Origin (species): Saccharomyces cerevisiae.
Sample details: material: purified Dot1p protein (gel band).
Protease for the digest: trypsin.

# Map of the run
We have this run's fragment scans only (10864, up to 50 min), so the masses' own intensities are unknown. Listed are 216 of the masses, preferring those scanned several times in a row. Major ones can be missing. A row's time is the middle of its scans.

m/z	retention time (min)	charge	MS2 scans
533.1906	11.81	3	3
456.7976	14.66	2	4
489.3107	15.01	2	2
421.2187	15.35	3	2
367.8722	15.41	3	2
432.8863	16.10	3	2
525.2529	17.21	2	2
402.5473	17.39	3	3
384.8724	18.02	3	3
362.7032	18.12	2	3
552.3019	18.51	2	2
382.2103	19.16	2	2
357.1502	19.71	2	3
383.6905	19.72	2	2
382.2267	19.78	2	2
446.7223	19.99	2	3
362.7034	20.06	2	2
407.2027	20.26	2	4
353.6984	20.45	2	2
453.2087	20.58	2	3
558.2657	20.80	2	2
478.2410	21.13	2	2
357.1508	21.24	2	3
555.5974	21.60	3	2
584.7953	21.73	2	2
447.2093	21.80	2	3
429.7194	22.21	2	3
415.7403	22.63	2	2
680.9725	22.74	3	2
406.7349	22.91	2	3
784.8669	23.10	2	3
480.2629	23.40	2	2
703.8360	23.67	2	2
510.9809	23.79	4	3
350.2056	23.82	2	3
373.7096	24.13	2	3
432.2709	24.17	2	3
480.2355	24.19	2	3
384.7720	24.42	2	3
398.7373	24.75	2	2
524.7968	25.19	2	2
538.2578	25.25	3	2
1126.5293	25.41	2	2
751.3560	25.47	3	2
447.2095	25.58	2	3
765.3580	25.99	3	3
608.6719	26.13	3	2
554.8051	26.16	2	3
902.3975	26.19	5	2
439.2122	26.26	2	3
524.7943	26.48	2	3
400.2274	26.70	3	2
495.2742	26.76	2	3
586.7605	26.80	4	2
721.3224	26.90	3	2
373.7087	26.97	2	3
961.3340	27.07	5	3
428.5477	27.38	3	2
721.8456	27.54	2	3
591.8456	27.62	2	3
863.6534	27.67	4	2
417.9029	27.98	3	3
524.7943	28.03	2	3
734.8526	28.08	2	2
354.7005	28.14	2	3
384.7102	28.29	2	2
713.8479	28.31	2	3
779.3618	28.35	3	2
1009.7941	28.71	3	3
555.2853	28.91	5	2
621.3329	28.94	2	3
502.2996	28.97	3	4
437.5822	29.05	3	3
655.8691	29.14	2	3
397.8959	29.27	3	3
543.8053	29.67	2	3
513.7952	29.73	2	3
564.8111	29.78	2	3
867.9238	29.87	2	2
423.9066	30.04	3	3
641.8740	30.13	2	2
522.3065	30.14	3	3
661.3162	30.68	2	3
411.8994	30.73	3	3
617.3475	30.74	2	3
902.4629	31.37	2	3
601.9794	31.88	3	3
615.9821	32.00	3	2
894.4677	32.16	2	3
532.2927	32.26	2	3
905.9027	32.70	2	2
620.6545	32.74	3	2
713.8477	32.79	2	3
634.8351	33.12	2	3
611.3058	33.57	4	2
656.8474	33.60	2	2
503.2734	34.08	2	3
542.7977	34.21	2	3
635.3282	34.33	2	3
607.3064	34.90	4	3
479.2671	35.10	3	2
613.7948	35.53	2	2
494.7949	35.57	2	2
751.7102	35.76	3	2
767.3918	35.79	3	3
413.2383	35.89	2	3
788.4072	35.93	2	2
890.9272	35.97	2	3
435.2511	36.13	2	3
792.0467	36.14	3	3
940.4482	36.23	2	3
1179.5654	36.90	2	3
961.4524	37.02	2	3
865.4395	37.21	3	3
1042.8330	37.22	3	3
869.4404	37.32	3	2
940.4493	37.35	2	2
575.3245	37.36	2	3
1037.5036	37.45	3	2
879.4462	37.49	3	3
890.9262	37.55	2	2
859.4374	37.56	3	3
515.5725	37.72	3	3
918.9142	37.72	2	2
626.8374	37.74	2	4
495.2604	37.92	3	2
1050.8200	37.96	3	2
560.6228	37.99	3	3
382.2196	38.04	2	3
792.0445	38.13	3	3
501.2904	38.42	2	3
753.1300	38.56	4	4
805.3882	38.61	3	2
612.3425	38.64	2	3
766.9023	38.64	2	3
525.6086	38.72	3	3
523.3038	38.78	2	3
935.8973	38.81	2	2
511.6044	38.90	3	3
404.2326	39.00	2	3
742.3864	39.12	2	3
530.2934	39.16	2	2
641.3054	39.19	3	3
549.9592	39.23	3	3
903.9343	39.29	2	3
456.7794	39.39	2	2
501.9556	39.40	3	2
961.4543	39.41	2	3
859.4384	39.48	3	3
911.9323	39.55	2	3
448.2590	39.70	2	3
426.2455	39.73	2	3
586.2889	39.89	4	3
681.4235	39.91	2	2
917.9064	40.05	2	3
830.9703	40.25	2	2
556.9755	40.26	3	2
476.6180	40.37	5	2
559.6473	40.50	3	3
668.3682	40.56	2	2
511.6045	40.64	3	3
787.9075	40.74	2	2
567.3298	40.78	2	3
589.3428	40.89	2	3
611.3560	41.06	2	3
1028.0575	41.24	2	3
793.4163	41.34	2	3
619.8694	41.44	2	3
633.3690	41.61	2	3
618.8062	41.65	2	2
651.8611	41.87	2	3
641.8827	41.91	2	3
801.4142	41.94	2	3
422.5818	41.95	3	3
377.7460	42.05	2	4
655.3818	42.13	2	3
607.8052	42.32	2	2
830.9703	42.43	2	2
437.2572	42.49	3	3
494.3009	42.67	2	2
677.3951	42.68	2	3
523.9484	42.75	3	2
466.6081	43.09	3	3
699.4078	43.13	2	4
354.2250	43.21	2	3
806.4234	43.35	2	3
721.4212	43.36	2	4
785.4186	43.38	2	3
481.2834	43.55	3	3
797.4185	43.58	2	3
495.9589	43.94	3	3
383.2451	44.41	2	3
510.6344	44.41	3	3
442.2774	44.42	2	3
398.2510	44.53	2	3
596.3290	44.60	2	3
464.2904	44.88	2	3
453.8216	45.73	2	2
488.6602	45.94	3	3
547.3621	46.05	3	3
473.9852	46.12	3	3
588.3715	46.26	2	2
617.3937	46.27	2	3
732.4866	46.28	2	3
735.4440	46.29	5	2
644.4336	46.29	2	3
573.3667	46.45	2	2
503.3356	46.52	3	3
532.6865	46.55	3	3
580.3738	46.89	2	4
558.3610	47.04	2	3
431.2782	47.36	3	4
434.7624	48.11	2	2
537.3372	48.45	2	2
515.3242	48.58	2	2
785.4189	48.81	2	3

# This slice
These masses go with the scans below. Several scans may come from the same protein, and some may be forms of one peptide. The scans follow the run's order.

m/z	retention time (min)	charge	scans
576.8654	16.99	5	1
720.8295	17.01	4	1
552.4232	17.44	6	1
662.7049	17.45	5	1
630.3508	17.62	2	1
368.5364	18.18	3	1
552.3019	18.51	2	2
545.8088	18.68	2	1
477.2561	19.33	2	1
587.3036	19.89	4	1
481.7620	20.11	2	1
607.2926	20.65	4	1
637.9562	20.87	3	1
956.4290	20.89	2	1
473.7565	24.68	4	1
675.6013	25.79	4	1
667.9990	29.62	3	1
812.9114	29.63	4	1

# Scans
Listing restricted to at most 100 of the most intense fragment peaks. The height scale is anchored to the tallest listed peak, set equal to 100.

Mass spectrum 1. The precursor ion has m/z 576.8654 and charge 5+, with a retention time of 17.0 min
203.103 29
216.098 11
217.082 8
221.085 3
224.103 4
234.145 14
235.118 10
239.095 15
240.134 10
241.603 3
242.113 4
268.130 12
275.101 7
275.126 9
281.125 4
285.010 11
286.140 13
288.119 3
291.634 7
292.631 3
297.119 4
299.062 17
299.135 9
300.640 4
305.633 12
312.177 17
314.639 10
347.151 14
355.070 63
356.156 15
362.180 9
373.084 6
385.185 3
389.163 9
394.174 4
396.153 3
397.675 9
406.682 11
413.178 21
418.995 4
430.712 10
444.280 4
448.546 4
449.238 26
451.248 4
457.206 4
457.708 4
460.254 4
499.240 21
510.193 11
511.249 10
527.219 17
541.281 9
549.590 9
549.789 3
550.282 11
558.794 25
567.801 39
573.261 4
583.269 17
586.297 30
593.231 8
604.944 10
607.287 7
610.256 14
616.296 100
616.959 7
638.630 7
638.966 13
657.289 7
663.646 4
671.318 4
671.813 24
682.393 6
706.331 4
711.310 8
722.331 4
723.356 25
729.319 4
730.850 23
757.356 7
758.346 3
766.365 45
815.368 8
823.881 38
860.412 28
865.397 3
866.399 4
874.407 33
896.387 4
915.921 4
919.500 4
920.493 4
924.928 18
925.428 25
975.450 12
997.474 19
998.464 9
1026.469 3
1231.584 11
Matched peaks: y2 +HR = 312.18, y3 +H = 449.24, y4 +H = 586.30, y5 +H = 723.36, y5 2+ = 362.18, y6 +H = 860.41, y6 2+ = 430.71, y7 +H = 997.47, y7 2+ = 499.24, y9 +PH = 1231.58, y9 2+ = 616.30, y11 2+ +TQ = 730.85, y12 2+ +A = 766.37, y12 3+ = 511.25, y13 2+ +D = 823.88, y13 3+ = 549.59, y14 2+ +T = 874.41, y14 3+ = 583.27, y15 2+ +T = 924.93, y15 3+ = 616.96, y16 2+ +T = 975.45, b3 +PSN = 299.14, b4 +N = 413.18, b5 +N = 527.22, b7 +TT = 729.32, y5-NH3 = 706.33, y10-NH3 2+ = 671.81, y11-NH3 2+ = 722.33, y12-H2O 2+ = 757.36, y13-NH3 2+ = 815.37, y14-H2O 2+ = 865.40, y15-H2O 2+ = 915.92, b3-H2O = 281.13, b4-NH3 = 396.15, b5-NH3 = 510.19, b6-H2O = 610.26, b7-H2O = 711.31, a4 = 385.19, parent-H2O 5+ = 573.26, TT internal = 203.10, NT internal = 216.10, TD internal = 217.08, PH internal = 235.12, HH internal = 275.13, TDA internal = 288.12, y15 2+ M+1 = 925.43
Proposed sequence: PSNNNTTTTTTTDATQPHHHHHHHR
Conf.: 0.99

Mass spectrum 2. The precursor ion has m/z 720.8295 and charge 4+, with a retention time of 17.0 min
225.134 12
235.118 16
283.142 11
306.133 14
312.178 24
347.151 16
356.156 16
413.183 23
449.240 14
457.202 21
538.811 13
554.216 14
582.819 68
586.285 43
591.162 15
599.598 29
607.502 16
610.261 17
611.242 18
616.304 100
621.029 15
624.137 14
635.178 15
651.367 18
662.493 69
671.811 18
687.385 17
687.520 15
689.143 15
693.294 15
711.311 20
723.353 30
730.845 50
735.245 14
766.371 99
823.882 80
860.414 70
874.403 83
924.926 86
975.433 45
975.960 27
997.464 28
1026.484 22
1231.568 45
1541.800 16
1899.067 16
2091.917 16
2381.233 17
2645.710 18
The same neutral mass as scan 1, in a different charge state and at about the same time. Shared peaks include that scan's y9, y9 2+, y11 2+, y12 2+, y13 2+, y14 2+, y15 2+ and y16 2+.
Matched peaks: y2 +HR = 312.18, y3 +H = 449.24, y4 +H = 586.29, y5 +H = 723.35, y6 +H = 860.41, y7 +H = 997.46, y9 +PH = 1231.57, y9 2+ = 616.30, y11 2+ +TQ = 730.85, y12 2+ +A = 766.37, y13 2+ +D = 823.88, y14 2+ +T = 874.40, y15 2+ +T = 924.93, y16 2+ +T = 975.43, b4 = 413.18, y10-NH3 2+ = 671.81, b6-H2O = 610.26, b6-NH3 = 611.24, b7-H2O = 711.31, PH internal = 235.12
Proposed sequence: PSNNNTTTTTTTDATQPHHHHHHHR
Conf.: 0.99

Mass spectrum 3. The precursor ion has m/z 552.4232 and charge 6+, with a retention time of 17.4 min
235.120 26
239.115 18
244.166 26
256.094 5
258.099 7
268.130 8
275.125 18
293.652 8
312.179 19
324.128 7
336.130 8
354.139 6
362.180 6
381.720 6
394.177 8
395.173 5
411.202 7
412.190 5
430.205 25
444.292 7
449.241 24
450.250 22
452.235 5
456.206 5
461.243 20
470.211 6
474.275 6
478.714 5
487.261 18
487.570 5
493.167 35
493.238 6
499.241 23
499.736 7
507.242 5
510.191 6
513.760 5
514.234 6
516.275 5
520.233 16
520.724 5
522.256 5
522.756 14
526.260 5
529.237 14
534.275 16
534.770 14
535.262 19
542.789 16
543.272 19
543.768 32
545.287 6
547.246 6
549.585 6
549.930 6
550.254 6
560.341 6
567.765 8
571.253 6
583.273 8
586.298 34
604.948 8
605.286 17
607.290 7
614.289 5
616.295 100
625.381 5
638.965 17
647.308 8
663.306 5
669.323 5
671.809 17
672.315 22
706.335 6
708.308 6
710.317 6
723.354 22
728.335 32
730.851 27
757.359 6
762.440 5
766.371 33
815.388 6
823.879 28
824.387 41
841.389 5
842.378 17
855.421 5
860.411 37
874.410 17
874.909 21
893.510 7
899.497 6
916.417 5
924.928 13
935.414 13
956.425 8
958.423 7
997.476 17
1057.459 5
Against scan 1, the neutral mass is about 429.20 Da heavier. Recurring here: that scan's y9 2+, y11 2+, y12 2+, y13 2+, y13 3+, y14 2+, y14 3+ and y15 2+. Moved by the same mass: that scan's b3 to 728.34 (b7 here), b4 to 842.38 (b8 here), b5 to 956.43 (b9 here).
Matched peaks: y2 +HR = 312.18, y3 +H = 449.24, y4 +H = 586.30, y4 2+ = 293.65, y5 +H = 723.35, y5 2+ = 362.18, y6 +H = 860.41, y7 +H = 997.48, y7 2+ = 499.24, y8 2+ +H = 567.77, y9 2+ +P = 616.30, y9 3+ = 411.20, y11 2+ +TQ = 730.85, y11 3+ = 487.57, y12 2+ +A = 766.37, y13 2+ +D = 823.88, y13 3+ = 549.59, y14 2+ +T = 874.41, y14 3+ = 583.27, y15 2+ +T = 924.93, b4 = 430.21, b6 +PS = 614.29, b7 +N = 728.34, b8 +N = 842.38, b9 +N = 956.43, b9 2+ = 478.71, b10 +T = 1057.46, b10 2+ = 529.24, y5-NH3 = 706.34, y12-H2O 2+ = 757.36, b3-H2O = 256.09, b4-H2O = 412.19, b7-H2O = 710.32, b10-H2O 2+ = 520.23, b10-NH3 2+ = 520.72, b11-NH3 2+ = 571.25, b13-H2O 2+ = 671.81, b18-H2O 2+ = 916.42, PH internal = 235.12, HH internal = 275.13, b13-H2O 2+ M+1 = 672.32, y13 2+ M+1 = 824.39, y14 2+ M+1 = 874.91
Proposed sequence: DSARPSNNNTTTTTTTDATQPHHHHHHHR
Conf.: 0.99

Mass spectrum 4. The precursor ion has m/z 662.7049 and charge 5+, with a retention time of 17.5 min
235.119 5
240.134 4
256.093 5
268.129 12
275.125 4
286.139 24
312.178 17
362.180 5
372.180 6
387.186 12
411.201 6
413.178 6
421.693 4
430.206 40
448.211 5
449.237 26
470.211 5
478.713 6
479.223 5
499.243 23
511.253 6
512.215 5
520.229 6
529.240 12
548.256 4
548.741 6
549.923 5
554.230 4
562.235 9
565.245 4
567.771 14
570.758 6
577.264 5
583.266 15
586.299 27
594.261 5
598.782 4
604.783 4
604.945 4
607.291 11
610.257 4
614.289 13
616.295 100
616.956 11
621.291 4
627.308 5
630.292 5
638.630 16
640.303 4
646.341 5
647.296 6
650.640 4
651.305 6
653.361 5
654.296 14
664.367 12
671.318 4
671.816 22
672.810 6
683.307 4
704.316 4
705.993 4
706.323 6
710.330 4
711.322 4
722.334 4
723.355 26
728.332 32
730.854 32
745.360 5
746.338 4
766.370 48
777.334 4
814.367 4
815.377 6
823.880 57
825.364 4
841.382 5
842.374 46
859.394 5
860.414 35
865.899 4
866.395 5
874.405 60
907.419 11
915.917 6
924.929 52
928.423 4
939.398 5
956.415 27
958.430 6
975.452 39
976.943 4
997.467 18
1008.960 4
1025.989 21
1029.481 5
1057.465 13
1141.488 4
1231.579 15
Same neutral mass as scan 3, in a different charge state and at about the same time. The peaks in common include scan 3's y9 2+, y9 3+, y11 2+, y12 2+, y13 2+, y14 2+, y14 3+ and y15 2+.
Matched peaks: y2 +HR = 312.18, y3 +H = 449.24, y4 +H = 586.30, y5 +H = 723.36, y5 2+ = 362.18, y6 +H = 860.41, y7 +H = 997.47, y7 2+ = 499.24, y8 2+ +H = 567.77, y9 +P = 1231.58, y9 2+ = 616.30, y9 3+ = 411.20, y11 2+ +TQ = 730.85, y12 2+ +A = 766.37, y12 3+ = 511.25, y13 2+ +D = 823.88, y14 2+ +T = 874.41, y14 3+ = 583.27, y15 2+ +T = 924.93, y15 3+ = 616.96, y16 2+ +T = 975.45, y16 3+ = 650.64, y17 2+ +T = 1025.99, y24 3+ = 928.42, b4 = 430.21, b6 +PS = 614.29, b7 +N = 728.33, b8 +N = 842.37, b8 2+ = 421.69, b9 +N = 956.42, b9 2+ = 478.71, b10 +T = 1057.47, b10 2+ = 529.24, b12 2+ +TT = 630.29, y5-NH3 = 706.32, y13-NH3 2+ = 815.38, y14-NH3 2+ = 865.90, y15-H2O 2+ = 915.92, b3-H2O = 256.09, b4-NH3 = 413.18, b7-H2O = 710.33, b9-NH3 = 939.40, b10-H2O 2+ = 520.23, b11-NH3 = 1141.49, b11-H2O 2+ = 570.76, b14-H2O 2+ = 722.33, PH internal = 235.12, HH internal = 275.13, PHH internal = 372.18, y14-NH3 2+ M+1 = 866.40
Proposed sequence: DSARPSNNNTTTTTTTDATQPHHHHHHHR
Conf.: 0.99

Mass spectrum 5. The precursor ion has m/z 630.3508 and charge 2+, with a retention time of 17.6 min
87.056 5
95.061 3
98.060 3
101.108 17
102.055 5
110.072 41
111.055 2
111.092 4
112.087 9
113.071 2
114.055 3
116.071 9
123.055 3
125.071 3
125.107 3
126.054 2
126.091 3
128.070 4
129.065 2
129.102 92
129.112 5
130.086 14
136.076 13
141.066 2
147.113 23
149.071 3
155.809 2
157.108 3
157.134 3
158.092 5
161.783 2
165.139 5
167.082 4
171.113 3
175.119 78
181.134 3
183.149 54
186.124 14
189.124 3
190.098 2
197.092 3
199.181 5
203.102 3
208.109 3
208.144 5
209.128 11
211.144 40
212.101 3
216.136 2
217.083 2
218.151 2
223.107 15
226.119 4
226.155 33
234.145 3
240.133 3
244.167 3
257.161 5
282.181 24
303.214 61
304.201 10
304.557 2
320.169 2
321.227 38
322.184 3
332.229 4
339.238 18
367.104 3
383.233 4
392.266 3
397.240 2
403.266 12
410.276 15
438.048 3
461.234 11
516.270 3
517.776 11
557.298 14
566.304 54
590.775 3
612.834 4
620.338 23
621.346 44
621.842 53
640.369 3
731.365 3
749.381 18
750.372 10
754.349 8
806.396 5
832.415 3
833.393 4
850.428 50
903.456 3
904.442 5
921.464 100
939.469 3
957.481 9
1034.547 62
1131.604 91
Matched peaks: y1 +R = 175.12, y2 +K = 303.21, y5 +STE = 620.34, y6 +E = 749.38, y7 +T = 850.43, y8 +A = 921.46, y8 2+ = 461.23, y9 +L = 1034.55, y9 2+ = 517.78, y10 +P = 1131.60, y10 2+ = 566.30, b2 +KP = 226.16, b3 +L = 339.24, b4 +A = 410.28, b6 +TE = 640.37, b9 +STE = 957.48, y1-H2O = 157.11, y1-NH3 = 158.09, y4-NH3 = 516.27, y6-H2O = 731.37, y7-H2O = 832.42, y7-NH3 = 833.39, y8-H2O = 903.46, y8-NH3 = 904.44, y10-H2O 2+ = 557.30, b2-H2O = 208.14, b2-NH3 = 209.13, b3-H2O = 321.23, b4-H2O = 392.27, b9-H2O = 939.47, a1 = 101.11, parent-H2O 2+ = 621.35, parent-NH3 2+ = 621.84, PL-CO internal = 183.15, PL internal = 211.14, ES internal = 217.08, PLA internal = 282.18, immonium E = 102.06, immonium R-NH3 = 112.09, immonium R = 129.11
Proposed sequence: KPLATESTEKR
Conf.: 0.99

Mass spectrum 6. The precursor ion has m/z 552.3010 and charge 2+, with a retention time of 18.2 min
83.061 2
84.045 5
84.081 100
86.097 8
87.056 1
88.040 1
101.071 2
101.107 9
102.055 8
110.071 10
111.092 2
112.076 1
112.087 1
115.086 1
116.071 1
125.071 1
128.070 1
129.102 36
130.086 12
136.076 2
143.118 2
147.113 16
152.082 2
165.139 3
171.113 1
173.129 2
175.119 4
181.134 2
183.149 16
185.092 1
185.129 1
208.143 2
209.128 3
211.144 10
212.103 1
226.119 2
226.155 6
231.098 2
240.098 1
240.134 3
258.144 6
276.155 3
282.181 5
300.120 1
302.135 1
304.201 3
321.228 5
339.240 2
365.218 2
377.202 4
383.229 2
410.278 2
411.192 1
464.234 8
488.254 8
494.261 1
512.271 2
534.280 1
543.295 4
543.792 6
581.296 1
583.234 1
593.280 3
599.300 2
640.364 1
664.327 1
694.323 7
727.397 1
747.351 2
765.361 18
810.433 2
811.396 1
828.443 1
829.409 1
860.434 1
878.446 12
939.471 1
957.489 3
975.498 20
Against scan 5, the neutral mass is about 156.10 Da lighter. The peaks in common include that scan's b2, b3, b4, b6 and b9. Shifted by that mass: scan 5's y2 to 147.11 (y1 here), y5 to 464.23 (y4 here), y6 to 593.28 (y5 here), y7 to 694.32 (y6 here), y8 to 765.36 (y7 here).
Matched peaks: y1 +K = 147.11, y2 +E = 276.16, y3 +T = 377.20, y4 +S = 464.23, y5 +E = 593.28, y6 +T = 694.32, y7 +A = 765.36, y8 +L = 878.45, y9 +P = 975.50, y9 2+ = 488.25, b2 +KP = 226.16, b3 +L = 339.24, b4 +A = 410.28, b6 +TE = 640.36, b7 +S = 727.40, b8 +T = 828.44, b9 +E = 957.49, y1-H2O = 129.10, y1-NH3 = 130.09, y2-H2O = 258.14, y7-H2O = 747.35, y8-H2O = 860.43, b2-H2O = 208.14, b2-NH3 = 209.13, b3-H2O = 321.23, b8-H2O = 810.43, b9-H2O = 939.47, a1 = 101.11, parent-H2O 2+ = 543.30, parent-NH3 2+ = 543.79, PL-CO internal = 183.15, LA internal = 185.13, PL internal = 211.14, TE internal = 231.10, PLA internal = 282.18, ATE internal = 302.14, PLAT internal = 383.23, PLATE internal = 512.27, PLATES internal = 599.30, immonium E-H2O = 84.05, immonium K-NH3 = 84.08, immonium L/I = 86.10, immonium E = 102.06
Proposed sequence: KPLATESTEK
Conf.: 0.99

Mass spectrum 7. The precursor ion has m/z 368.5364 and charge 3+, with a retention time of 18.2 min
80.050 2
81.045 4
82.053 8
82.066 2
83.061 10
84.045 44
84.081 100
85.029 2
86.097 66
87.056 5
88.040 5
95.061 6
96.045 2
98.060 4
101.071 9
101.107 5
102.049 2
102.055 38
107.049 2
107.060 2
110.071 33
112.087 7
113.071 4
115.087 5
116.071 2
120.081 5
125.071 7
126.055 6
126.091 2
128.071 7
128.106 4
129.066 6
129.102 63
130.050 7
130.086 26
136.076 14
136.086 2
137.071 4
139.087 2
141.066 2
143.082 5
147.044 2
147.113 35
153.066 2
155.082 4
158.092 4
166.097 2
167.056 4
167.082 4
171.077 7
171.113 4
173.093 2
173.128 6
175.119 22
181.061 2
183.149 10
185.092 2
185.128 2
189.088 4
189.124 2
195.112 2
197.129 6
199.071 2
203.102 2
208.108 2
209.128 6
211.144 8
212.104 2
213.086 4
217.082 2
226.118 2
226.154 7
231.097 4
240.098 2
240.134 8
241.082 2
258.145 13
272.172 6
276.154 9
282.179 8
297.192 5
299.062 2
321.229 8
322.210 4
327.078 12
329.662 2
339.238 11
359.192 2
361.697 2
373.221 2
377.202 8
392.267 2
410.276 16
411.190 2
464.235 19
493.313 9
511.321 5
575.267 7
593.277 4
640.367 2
Same neutral mass as scan 6, in a different charge state and at about the same time. Recurring here: scan 6's b3, b4, b6, y1, y2, y3, y4 and y5.
Matched peaks: y1 +K = 147.11, y2 +E = 276.15, y3 +T = 377.20, y4 +S = 464.24, y5 +E = 593.28, b2 +KP = 226.15, b3 +L = 339.24, b4 +A = 410.28, b5 +T = 511.32, b6 +E = 640.37, y1-H2O = 129.10, y1-NH3 = 130.09, y2-H2O = 258.15, y3-H2O = 359.19, y5-H2O = 575.27, b2-NH3 = 209.13, b3-H2O = 321.23, b3-NH3 = 322.21, b4-H2O = 392.27, b4-NH3 2+ = 197.13, b5-H2O = 493.31, a1 = 101.11, PLA internal = 282.18, immonium E-H2O = 84.05, immonium K-NH3 = 84.08, immonium L/I = 86.10, immonium E = 102.06
Proposed sequence: KPLATESTEK
Conf.: 0.99

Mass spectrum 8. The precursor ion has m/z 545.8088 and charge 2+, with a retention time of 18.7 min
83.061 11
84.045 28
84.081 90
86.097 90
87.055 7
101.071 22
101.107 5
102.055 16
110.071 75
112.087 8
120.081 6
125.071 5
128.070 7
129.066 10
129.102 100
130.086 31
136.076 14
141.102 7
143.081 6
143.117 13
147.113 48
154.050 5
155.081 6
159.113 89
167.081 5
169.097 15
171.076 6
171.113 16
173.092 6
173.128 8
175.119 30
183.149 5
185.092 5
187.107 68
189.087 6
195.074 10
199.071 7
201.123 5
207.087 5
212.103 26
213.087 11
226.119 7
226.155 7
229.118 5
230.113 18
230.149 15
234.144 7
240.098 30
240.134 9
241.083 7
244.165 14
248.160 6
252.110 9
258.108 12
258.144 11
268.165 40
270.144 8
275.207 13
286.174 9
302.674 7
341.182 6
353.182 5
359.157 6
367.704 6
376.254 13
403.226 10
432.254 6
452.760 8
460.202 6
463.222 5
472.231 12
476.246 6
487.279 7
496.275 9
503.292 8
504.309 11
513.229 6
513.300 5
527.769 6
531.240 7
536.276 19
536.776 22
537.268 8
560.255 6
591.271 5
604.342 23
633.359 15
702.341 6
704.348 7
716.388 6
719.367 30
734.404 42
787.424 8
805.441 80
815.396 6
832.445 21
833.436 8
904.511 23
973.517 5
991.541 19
Matched peaks: y1 +K = 147.11, y2 +K = 275.21, y3 +T = 376.25, y4 +Q = 504.31, y5 +E = 633.36, y6 +T = 734.40, y6 2+ = 367.70, y7 +A = 805.44, y7 2+ = 403.23, y8 +V = 904.51, y8 2+ = 452.76, y9 +S = 991.54, y9 2+ = 496.28, b2 +VS = 187.11, b3 +V = 286.17, y1-H2O = 129.10, y1-NH3 = 130.09, y6-H2O = 716.39, y7-H2O = 787.42, b2-H2O = 169.10, b3-H2O = 268.17, a2 = 159.11, SVA-H2O internal = 240.13, SVA internal = 258.14, TEQ internal = 359.16, TEQT internal = 460.20, immonium E-H2O = 84.05, immonium K-NH3 = 84.08, immonium Q = 101.07, immonium K = 101.11, immonium E = 102.06
Proposed sequence: VSVATEQTKK
Conf.: 0.99

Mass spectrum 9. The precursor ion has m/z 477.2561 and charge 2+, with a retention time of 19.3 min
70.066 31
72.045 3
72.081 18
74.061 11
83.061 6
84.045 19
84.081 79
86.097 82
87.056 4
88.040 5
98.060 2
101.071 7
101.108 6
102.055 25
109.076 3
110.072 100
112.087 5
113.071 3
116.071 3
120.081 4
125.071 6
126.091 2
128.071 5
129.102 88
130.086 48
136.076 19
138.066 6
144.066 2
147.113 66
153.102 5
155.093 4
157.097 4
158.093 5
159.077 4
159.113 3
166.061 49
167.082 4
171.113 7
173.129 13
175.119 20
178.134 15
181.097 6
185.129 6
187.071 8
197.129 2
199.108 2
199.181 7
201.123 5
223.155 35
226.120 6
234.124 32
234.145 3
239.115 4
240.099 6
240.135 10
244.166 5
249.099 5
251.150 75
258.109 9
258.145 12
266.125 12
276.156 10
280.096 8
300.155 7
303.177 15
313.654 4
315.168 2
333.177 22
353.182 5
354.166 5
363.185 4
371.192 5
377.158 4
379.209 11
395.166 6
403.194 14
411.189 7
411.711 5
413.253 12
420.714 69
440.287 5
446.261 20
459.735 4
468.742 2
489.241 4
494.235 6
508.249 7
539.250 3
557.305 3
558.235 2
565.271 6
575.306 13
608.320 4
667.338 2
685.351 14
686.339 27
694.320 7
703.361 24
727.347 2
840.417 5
Matched peaks: y1 +K = 147.11, y2 +E = 276.16, y3 +G = 333.18, y4 +L = 446.26, y5 +E = 575.31, y6 +Q = 703.36, y7 +H = 840.42, y7 2+ = 420.71, b2 +LH = 251.15, b3 +Q = 379.21, b4 +E = 508.25, y1-H2O = 129.10, y1-NH3 = 130.09, y2-H2O = 258.15, y3-H2O = 315.17, y6-H2O = 685.35, y6-NH3 = 686.34, y7-H2O 2+ = 411.71, a2 = 223.16, parent-NH3 2+ = 468.74, GE-CO internal = 159.08, LG internal = 171.11, GE internal = 187.07, QE-H2O internal = 240.10, QE internal = 258.11, HQ internal = 266.13, ELG internal = 300.16, QEL-H2O internal = 353.18, QEL internal = 371.19, HQE-H2O internal = 377.16, HQE internal = 395.17, immonium E-H2O = 84.05, immonium K-NH3 = 84.08, immonium L/I = 86.10, immonium Q = 101.07, immonium K = 101.11, immonium E = 102.06, immonium H = 110.07
Proposed sequence: LHQELGEK
Conf.: 0.99

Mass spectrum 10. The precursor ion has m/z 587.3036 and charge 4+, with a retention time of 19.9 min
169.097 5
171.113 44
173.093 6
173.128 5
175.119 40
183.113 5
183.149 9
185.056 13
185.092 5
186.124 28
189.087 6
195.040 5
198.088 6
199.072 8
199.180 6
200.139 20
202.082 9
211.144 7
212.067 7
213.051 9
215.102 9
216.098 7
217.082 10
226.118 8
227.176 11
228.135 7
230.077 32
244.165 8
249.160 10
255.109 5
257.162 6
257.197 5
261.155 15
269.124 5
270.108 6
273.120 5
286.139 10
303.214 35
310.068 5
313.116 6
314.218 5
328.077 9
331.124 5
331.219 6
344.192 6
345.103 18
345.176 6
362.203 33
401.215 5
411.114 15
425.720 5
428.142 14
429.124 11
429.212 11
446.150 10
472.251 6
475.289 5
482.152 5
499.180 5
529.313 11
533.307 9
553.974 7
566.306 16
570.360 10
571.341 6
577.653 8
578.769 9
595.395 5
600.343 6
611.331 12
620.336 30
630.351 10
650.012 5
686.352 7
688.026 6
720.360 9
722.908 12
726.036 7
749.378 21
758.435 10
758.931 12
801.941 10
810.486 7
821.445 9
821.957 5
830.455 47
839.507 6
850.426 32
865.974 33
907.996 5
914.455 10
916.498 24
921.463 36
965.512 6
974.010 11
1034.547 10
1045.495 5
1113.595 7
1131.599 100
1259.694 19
Relative to scan 5, the neutral mass is about 1086.50 Da heavier. Recurring here: that scan's y2, y5, y6, y7, y8, y9, y10 and y10 2+.
Matched peaks: y1 +R = 175.12, y2 +K = 303.21, y4 +TE = 533.31, y5 +S = 620.34, y6 +E = 749.38, y7 +T = 850.43, y7 2+ = 425.72, y8 +A = 921.46, y9 +L = 1034.55, y10 +P = 1131.60, y10 2+ = 566.31, y11 +K = 1259.69, y11 2+ = 630.35, y13 2+ +GK = 722.91, y14 2+ +A = 758.44, y15 2+ +S = 801.94, y16 2+ +G = 830.46, y16 3+ = 553.97, y17 2+ +A = 865.97, y17 3+ = 577.65, y18 2+ +T = 916.50, y18 3+ = 611.33, y19 2+ +D = 974.01, y21 3+ +DN = 726.04, b2 +AV = 171.11, b3 +D = 286.14, y10-H2O = 1113.60, y16-H2O 2+ = 821.45, TA internal = 173.09, PL-CO internal = 183.15, GK internal = 186.12, ST internal = 189.09, AGS-H2O internal = 198.09, DT-H2O internal = 199.07, DN-CO internal = 202.08, PL internal = 211.14, VD internal = 215.10, AGS internal = 216.10, DT internal = 217.08, DN internal = 230.08, AGK internal = 257.16, KK internal = 257.20, GSAG internal = 273.12, NDT-H2O internal = 313.12, GKK internal = 314.22, NDT internal = 331.12, SAGK internal = 344.19, DND internal = 345.10, DNDT internal = 446.15, y14 2+ M+1 = 758.93
Proposed sequence: AVDNDTAGSAGKKPLATESTEKR
Conf.: 0.99

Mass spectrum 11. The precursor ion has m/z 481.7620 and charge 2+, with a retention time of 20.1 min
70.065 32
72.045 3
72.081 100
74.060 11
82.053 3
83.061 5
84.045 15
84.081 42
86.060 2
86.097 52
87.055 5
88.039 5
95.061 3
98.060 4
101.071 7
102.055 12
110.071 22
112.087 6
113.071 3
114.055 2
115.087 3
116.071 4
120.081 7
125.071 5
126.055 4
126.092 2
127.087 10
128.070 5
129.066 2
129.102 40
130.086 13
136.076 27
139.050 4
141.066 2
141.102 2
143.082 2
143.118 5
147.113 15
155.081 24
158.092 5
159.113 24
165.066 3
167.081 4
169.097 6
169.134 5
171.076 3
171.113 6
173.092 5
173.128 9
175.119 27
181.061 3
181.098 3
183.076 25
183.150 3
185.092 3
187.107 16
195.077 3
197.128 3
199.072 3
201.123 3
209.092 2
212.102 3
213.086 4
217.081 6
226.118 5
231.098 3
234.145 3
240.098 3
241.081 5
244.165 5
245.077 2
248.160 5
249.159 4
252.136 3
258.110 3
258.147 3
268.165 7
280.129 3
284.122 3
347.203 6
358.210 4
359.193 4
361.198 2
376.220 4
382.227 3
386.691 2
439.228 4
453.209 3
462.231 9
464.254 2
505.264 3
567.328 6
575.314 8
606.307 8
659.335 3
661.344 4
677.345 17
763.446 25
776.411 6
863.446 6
Relative to scan 8, the neutral mass is about 128.09 Da lighter. Recurring here: that scan's b2 and y1. Shifted by that mass: scan 8's y3 to 248.16 (y2 here), y4 to 376.22 (y3 here), y5 to 505.26 (y4 here), y6 to 606.31 (y5 here), y7 to 677.35 (y6 here).
Matched peaks: y1 +K = 147.11, y2 +T = 248.16, y3 +Q = 376.22, y4 +E = 505.26, y5 +T = 606.31, y6 +A = 677.35, y7 +V = 776.41, y8 +S = 863.45, b2 +VS = 187.11, y1-H2O = 129.10, y1-NH3 = 130.09, y3-H2O = 358.21, y3-NH3 = 359.19, y6-H2O = 659.34, b2-H2O = 169.10, b3-H2O = 268.17, a2 = 159.11, SVA internal = 258.15, immonium V = 72.08, immonium T = 74.06, immonium E-H2O = 84.05, immonium K-NH3 = 84.08, immonium Q = 101.07, immonium E = 102.06
Proposed sequence: VSVATEQTK
Conf.: 0.99

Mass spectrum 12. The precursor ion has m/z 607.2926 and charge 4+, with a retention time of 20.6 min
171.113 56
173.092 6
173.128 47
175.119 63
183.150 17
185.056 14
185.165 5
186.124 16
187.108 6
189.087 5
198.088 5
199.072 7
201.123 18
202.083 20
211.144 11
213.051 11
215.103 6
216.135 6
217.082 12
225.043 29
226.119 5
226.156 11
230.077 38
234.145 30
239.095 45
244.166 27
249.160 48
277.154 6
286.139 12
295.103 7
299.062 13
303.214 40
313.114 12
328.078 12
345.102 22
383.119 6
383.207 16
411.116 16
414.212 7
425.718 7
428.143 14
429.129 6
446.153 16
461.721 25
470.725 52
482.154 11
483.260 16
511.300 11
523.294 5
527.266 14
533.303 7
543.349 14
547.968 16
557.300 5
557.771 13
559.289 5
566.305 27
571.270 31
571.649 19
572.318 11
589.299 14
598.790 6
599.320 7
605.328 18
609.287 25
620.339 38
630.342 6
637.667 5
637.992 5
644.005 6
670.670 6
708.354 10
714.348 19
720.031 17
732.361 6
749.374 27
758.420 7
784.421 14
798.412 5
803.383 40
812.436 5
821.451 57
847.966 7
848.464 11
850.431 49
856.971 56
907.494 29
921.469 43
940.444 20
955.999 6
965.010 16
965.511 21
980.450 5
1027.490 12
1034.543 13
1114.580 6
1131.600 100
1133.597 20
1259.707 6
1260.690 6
Relative to scan 10, the neutral mass is about 79.96 Da heavier. The peaks in common include that scan's y7 2+, y8, y9, y10, y10 2+, y11, y11 2+ and y14 2+. Shifted by that mass, divided by the ion's charge: that scan's y18 3+ to 637.99.
Matched peaks: y1 +R = 175.12, y2 +K = 303.21, y4 +TE = 533.30, y5 +S = 620.34, y6 +E = 749.37, y7 +T = 850.43, y7 2+ = 425.72, y8 +A = 921.47, y9 +L = 1034.54, y10 +P = 1131.60, y10 2+ = 566.31, y11 +K = 1259.71, y11 2+ = 630.34, y14 2+ +AGK = 758.42, y18 3+ = 637.99, y20 3+ +ND = 714.35, b2 +AV = 171.11, b3 +D = 286.14, y6-NH3 = 732.36, y10-NH3 = 1114.58, y10-H2O 2+ = 557.30, y16-H3PO4 2+ = 821.45, y17-H3PO4 2+ = 856.97, y18-H3PO4 2+ = 907.49, y19-H3PO4 2+ = 965.01, DND internal = 345.10, DNDT internal = 446.15, y19-H3PO4 2+ M+1 = 965.51
Proposed sequence: AVDNDTAGS[+79.9663]AGKKPLATESTEKR
Conf.: 0.90

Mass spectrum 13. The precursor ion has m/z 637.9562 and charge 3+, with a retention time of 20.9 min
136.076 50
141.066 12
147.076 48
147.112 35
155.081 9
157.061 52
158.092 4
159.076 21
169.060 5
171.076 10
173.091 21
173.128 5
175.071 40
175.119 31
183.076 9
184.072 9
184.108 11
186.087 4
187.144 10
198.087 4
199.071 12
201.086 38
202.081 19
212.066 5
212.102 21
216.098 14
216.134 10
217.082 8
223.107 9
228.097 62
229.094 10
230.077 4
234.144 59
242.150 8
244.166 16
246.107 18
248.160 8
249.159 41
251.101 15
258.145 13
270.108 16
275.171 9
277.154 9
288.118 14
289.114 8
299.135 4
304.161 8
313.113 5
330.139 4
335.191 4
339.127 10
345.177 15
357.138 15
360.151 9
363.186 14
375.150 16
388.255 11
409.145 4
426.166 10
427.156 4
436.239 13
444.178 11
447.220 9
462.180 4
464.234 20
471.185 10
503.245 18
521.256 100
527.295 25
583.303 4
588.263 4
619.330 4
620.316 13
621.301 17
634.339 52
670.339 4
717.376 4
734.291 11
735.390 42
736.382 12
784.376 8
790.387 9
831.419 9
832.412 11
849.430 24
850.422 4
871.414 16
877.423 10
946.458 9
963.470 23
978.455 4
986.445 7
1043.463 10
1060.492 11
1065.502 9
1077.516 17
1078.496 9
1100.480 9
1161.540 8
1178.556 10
Matched peaks: y1 +K = 147.11, y2 +S = 234.14, y3 +E = 363.19, y4 +T = 464.23, y5 +G = 521.26, y6 +L = 634.34, y7 +T = 735.39, y8 +N = 849.43, y9 +N = 963.47, y10 +N = 1077.52, y11 +T = 1178.56, b2 +SS = 175.07, b3 +A = 246.11, b4 +E = 375.15, b5 +S = 462.18, b8 +SNA = 734.29, y2-H2O = 216.13, y3-H2O = 345.18, y3-H2O 2+ = 173.09, y5-H2O = 503.25, y7-H2O = 717.38, y8-H2O = 831.42, y10-NH3 = 1060.49, y11-NH3 = 1161.54, b2-H2O = 157.06, b3-H2O = 228.10, b4-H2O = 357.14, a2 = 147.08, SA-H2O internal = 141.07, NA-CO internal = 158.09, SA internal = 159.08, AE-H2O internal = 183.08, SN-H2O internal = 184.07, NA internal = 186.09, TN-H2O internal = 198.09, ES-H2O internal = 199.07, AE internal = 201.09, SN internal = 202.08, TN internal = 216.10, ES internal = 217.08, NN internal = 229.09, SAE-H2O internal = 270.11, SAE internal = 288.12, TNN internal = 330.14, SSNA internal = 360.15
Proposed sequence: SSAESSNATNNNTLGTESK
Conf.: 0.99
Probably mixed in: SSNNSNSFTSTK, charge 2, m/z 637.29; its peaks: y2 = 248.16, b3 = 289.11, y3 = 335.19, y4 = 436.24, y5 = 583.30, y6 = 670.34, y8 = 871.41

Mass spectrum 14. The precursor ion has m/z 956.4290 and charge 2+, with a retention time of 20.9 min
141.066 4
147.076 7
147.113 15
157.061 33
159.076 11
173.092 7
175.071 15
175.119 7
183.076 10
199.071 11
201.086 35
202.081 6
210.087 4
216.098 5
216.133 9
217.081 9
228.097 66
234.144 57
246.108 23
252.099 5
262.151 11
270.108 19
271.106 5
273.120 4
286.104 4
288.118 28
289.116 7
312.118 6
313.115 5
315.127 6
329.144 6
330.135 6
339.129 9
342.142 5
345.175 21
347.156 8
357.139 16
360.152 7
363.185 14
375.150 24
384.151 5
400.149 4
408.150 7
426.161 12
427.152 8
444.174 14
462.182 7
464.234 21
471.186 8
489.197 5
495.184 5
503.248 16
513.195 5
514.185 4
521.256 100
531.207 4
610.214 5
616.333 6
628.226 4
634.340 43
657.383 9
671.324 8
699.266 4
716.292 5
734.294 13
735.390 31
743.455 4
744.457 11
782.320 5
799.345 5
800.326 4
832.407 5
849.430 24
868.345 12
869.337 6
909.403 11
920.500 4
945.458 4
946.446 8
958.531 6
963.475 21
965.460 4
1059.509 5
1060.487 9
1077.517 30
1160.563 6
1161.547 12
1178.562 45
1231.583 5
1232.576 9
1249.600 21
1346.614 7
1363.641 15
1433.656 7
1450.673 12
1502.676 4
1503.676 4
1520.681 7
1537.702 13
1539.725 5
The same neutral mass as scan 13, in a different charge state and at about the same time. Recurring here: that scan's y4, y5, y6, y7, y8, y9, y10 and y11.
Matched peaks: y1 +K = 147.11, y2 +S = 234.14, y3 +E = 363.19, y4 +T = 464.23, y5 +G = 521.26, y6 +L = 634.34, y7 +T = 735.39, y8 +N = 849.43, y9 +N = 963.48, y10 +N = 1077.52, y11 +T = 1178.56, y12 +A = 1249.60, y13 +N = 1363.64, y14 +S = 1450.67, y15 +S = 1537.70, b2 +SS = 175.07, b3 +A = 246.11, b4 +E = 375.15, b5 +S = 462.18, b8 +SNA = 734.29, y2-H2O = 216.13, y3-H2O = 345.18, y5-H2O = 503.25, y6-H2O = 616.33, y8-NH3 = 832.41, y9-H2O = 945.46, y9-NH3 = 946.45, y10-H2O = 1059.51, y10-NH3 = 1060.49, y11-H2O = 1160.56, y11-NH3 = 1161.55, y12-H2O = 1231.58, y12-NH3 = 1232.58, y13-NH3 = 1346.61, y14-NH3 = 1433.66, y15-NH3 = 1520.68, b2-H2O = 157.06, b3-H2O = 228.10, b4-H2O = 357.14, b5-H2O = 444.17, b6-H2O = 531.21, a2 = 147.08, a4 = 347.16, SA-H2O internal = 141.07, SA internal = 159.08, AT internal = 173.09, AE-H2O internal = 183.08, ES-H2O internal = 199.07, AE internal = 201.09, SN internal = 202.08, TN internal = 216.10, ES internal = 217.08, SAE-H2O internal = 270.11, SSN-H2O internal = 271.11, SNA internal = 273.12, SAE internal = 288.12, SSN internal = 289.12, SSNA internal = 360.15
Proposed sequence: SSAESSNATNNNTLGTESK
Conf.: 0.99

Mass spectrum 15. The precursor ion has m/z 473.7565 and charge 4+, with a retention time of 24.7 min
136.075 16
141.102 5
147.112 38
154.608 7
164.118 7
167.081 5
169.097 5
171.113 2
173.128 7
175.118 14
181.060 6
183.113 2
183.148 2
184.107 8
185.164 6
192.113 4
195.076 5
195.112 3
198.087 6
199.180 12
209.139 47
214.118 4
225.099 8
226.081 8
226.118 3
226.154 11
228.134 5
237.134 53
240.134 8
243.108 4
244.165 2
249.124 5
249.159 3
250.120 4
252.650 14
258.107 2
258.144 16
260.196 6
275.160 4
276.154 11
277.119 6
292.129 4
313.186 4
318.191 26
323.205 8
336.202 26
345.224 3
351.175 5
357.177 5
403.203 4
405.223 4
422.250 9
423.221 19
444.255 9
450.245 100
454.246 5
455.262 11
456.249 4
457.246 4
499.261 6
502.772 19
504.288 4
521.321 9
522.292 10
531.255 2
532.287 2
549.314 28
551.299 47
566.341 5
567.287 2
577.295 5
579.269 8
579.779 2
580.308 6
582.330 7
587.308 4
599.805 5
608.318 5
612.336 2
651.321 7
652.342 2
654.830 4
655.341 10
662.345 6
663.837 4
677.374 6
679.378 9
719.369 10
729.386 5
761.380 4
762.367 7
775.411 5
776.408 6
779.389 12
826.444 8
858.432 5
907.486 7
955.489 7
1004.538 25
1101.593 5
Matched peaks: y1 +K = 147.11, y2 +E = 276.15, y3 +F = 423.22, y4 +V = 522.29, y6 +QE = 779.39, y7 +K = 907.49, y7 2+ = 454.25, y8 +P = 1004.54, y8 2+ = 502.77, y9 +P = 1101.59, y9 2+ = 551.30, y10 2+ +N = 608.32, b2 +HV = 237.13, b3 +V = 336.20, b4 +N = 450.25, b5 +V = 549.31, b5 2+ = 275.16, b6 +Q = 677.37, y2-H2O = 258.14, y6-H2O = 761.38, y6-NH3 = 762.37, y10-NH3 2+ = 599.81, y11-NH3 2+ = 663.84, b3-H2O = 318.19, b5-NH3 = 532.29, b11-H2O 2+ = 612.34, a2 = 209.14, a4 = 422.25, a5 = 521.32, PP internal = 195.11, VN internal = 214.12, PK internal = 226.15, VQ internal = 228.13, QN internal = 243.11, FE-CO internal = 249.12, QE internal = 258.11, FE internal = 277.12, VVN internal = 313.19, PPK internal = 323.21, QEV internal = 357.18, PPKQE internal = 580.31, PPKQEV internal = 679.38, PKQEVF internal = 729.39
Proposed sequence: HVVNVQNPPKQEVFEK
Conf.: 0.99

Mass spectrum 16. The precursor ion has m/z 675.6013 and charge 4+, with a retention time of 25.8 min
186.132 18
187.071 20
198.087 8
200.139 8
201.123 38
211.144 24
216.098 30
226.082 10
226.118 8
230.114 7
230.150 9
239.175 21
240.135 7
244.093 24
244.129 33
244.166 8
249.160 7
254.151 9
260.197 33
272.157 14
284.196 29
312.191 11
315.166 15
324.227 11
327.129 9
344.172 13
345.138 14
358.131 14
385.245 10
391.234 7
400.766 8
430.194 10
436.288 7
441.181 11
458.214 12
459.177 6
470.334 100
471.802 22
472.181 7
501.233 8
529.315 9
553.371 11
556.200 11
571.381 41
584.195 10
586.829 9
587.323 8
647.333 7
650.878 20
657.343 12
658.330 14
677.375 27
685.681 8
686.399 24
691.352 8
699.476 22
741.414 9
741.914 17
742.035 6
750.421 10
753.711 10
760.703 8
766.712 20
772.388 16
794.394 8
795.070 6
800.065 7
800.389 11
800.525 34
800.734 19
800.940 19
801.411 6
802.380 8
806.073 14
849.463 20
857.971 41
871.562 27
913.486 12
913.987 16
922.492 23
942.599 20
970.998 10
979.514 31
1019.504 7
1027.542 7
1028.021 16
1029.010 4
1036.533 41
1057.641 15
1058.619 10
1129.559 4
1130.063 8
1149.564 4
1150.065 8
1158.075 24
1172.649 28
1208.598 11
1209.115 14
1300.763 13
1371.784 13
Matched peaks: y2 +IK = 260.20, y4 +PL = 470.33, y5 +T = 571.38, y6 +K = 699.48, y7 +T = 800.53, y7 2+ = 400.77, y8 +A = 871.56, y8 2+ = 436.29, y9 +A = 942.60, y9 2+ = 471.80, y10 2+ +D = 529.32, y11 +D = 1172.65, y11 2+ = 586.83, y12 2+ +K = 650.88, y13 +A = 1371.78, y13 2+ = 686.40, y14 2+ +Q = 750.42, y16 2+ +NT = 857.97, y17 2+ +E = 922.49, y18 2+ +N = 979.51, y19 2+ +N = 1036.53, y19 3+ = 691.35, y21 2+ +GE = 1129.56, y22 2+ +G = 1158.08, y22 3+ = 772.39, y23 2+ +T = 1208.60, y23 3+ = 806.07, y25 4+ +AV = 647.33, b3 +IAV = 284.20, b4 +T = 385.25, y5-H2O = 553.37, y14-H2O 2+ = 741.41, y14-NH3 2+ = 741.91, y16-NH3 2+ = 849.46, y17-H2O 2+ = 913.49, y17-NH3 2+ = 913.99, y18-NH3 2+ = 971.00, y19-NH3 2+ = 1028.02, y22-NH3 2+ = 1149.56, GE internal = 187.07, NT-H2O internal = 198.09, AK internal = 200.14, VT internal = 201.12, PL internal = 211.14, NT internal = 216.10, EN-H2O internal = 226.08, TQ internal = 230.11, TK internal = 230.15, EN internal = 244.09, KD internal = 244.13, TPL internal = 312.19, AKD internal = 315.17, PLI internal = 324.23, ENT-H2O internal = 327.13, ENT internal = 345.14, AKDD internal = 430.19, NNEN internal = 472.18, y21 2+ M+1 = 1130.06, y22-NH3 2+ M+1 = 1150.07
Proposed sequence: IAVTGGENNENTQAKDDAATKTPLIK
Conf.: 0.99

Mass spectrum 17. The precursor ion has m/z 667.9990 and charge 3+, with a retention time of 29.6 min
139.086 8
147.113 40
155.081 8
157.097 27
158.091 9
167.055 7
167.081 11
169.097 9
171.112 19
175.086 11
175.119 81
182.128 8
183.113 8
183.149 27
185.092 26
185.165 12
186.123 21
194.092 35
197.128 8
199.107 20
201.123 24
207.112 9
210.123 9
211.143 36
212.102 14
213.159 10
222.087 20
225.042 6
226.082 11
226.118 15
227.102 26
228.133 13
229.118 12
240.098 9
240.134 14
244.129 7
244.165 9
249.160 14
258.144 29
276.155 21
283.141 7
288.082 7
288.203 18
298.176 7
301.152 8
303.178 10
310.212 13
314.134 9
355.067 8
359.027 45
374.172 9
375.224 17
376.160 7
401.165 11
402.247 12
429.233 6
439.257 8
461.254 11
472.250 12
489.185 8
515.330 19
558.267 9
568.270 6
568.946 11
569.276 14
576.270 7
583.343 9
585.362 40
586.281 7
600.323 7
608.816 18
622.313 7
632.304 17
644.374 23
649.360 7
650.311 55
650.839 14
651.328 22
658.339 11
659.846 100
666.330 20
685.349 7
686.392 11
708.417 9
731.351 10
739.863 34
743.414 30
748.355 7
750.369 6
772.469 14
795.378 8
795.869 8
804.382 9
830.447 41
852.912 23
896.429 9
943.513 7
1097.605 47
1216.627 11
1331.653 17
Matched peaks: y1 +R = 175.12, y2 +Q = 303.18, y3 +V = 402.25, y4 +L = 515.33, y5 +E = 644.37, y6 +K = 772.47, y10 = 1216.63, y10 2+ = 608.82, y11 +N[+0.9840] = 1331.65, y11 2+ = 666.33, y12 2+ +F = 739.86, y13 2+ +E = 804.38, y14 2+ +P = 852.91, y14 3+ = 568.95, y15 2+ +S = 896.43, b2 +IP = 211.14, b3 +S = 298.18, y1-NH3 = 158.09, y12-NH3 2+ = 731.35, y13-H2O 2+ = 795.38, y13-NH3 2+ = 795.87, a2 = 183.15, SPE internal = 314.13, PEF internal = 374.17, y14 3+ M+1 = 569.28
Proposed sequence: IPSPEFN[+0.9840]SNNEKELVQR
Conf.: 0.98

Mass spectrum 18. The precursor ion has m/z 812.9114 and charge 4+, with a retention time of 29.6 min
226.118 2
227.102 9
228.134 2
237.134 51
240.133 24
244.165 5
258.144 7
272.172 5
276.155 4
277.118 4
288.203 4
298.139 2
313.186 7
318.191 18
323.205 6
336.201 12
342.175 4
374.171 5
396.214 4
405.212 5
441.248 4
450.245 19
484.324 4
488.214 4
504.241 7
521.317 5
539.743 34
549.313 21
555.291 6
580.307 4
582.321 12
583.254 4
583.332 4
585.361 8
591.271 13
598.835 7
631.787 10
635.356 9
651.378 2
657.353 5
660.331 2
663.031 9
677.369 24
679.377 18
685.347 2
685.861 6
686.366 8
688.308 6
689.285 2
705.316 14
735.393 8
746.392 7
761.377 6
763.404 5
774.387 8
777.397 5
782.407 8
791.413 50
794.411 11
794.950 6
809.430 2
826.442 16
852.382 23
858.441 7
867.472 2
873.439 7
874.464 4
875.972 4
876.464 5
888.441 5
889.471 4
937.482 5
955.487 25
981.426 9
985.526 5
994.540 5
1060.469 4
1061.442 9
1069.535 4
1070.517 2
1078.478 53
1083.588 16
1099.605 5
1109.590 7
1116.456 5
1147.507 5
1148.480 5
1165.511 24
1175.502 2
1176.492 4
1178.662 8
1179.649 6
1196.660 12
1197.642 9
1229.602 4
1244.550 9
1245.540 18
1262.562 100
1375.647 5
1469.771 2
Compared with scan 15, the neutral mass is about 1356.62 Da heavier. Recurring here: that scan's b2, b3, b4, b5, b6 and y2. Moved by the same mass, divided by the ion's charge: scan 15's y9 2+ to 1229.60 (y21 2+ here).
Matched peaks: y2 +EK = 276.16, y4 +NN = 504.24, y5 +S = 591.27, y6 +N = 705.32, y7 +F = 852.38, y8 +E = 981.43, y9 +P = 1078.48, y9 2+ = 539.74, y10 +S = 1165.51, y10 2+ = 583.25, y11 +P = 1262.56, y11 2+ = 631.79, y12 +I = 1375.65, y21 2+ = 1229.60, b2 +HV = 237.13, b3 +V = 336.20, b4 +N = 450.25, b5 +V = 549.31, b6 +Q = 677.37, b7 +N = 791.41, b7 2+ = 396.21, b9 +PP = 985.53, b12 2+ +KQE = 685.86, b13 +V = 1469.77, b13 2+ = 735.39, b17 3+ = 663.03, y2-H2O = 258.14, y9-H2O = 1060.47, y9-NH3 = 1061.44, y10-H2O = 1147.51, y10-NH3 = 1148.48, y11-H2O = 1244.55, y11-NH3 = 1245.54, b3-H2O = 318.19, b7-NH3 = 774.39, a5 = 521.32, PE internal = 227.10, VQ internal = 228.13, FE internal = 277.12, VVN internal = 313.19, PPK internal = 323.21, NVQ internal = 342.18, PEF internal = 374.17, FEK internal = 405.21, VNVQ internal = 441.25, PEFN internal = 488.21, PPKQE internal = 580.31, PKQEV internal = 582.32, PPKQEV internal = 679.38, PEFNSN internal = 689.29, b12 2+ M+1 = 686.37
Proposed sequence: HVVNVQNPPKQEVFEKIPSPEFNSNNEK
Conf.: 0.99

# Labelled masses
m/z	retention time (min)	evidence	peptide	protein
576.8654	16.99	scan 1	PSNNNTTTTTTTDATQPHHHHHHHR	IST2
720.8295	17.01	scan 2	PSNNNTTTTTTTDATQPHHHHHHHR	IST2
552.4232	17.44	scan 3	DSARPSNNNTTTTTTTDATQPHHHHHHHR	IST2
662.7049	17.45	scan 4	DSARPSNNNTTTTTTTDATQPHHHHHHHR	IST2
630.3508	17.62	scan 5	KPLATESTEKR	IST2
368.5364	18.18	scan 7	KPLATESTEK	IST2
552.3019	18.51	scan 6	KPLATESTEK	IST2
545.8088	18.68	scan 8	VSVATEQTKK	IST2
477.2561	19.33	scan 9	LHQELGEK	IST2
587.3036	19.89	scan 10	AVDNDTAGSAGKKPLATESTEKR	IST2
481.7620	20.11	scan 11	VSVATEQTK	IST2
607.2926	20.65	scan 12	AVDNDTAGS[+79.9663]AGKKPLATESTEKR	IST2
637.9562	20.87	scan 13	SSAESSNATNNNTLGTESK	IST2
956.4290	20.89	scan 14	SSAESSNATNNNTLGTESK	IST2
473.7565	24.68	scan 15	HVVNVQNPPKQEVFEK	IST2
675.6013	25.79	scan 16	IAVTGGENNENTQAKDDAATKTPLIK	IST2
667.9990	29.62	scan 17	IPSPEFN[+0.9840]SNNEKELVQR	IST2
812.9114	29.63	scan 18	HVVNVQNPPKQEVFEKIPSPEFNSNNEK	IST2

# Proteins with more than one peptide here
- Scans 1, 2, 3, 4, 5, 6, 7, 8, 9, 10, 11, 12, 13, 14, 15, 16, 17 and 18: 13 peptides of Increased sodium tolerance protein 2 (IST2, P38250). These scans cover residues 603-635, 643-650, 696-718, 763-781, 802-827, 846-855 and 875-903 of its 946 residues.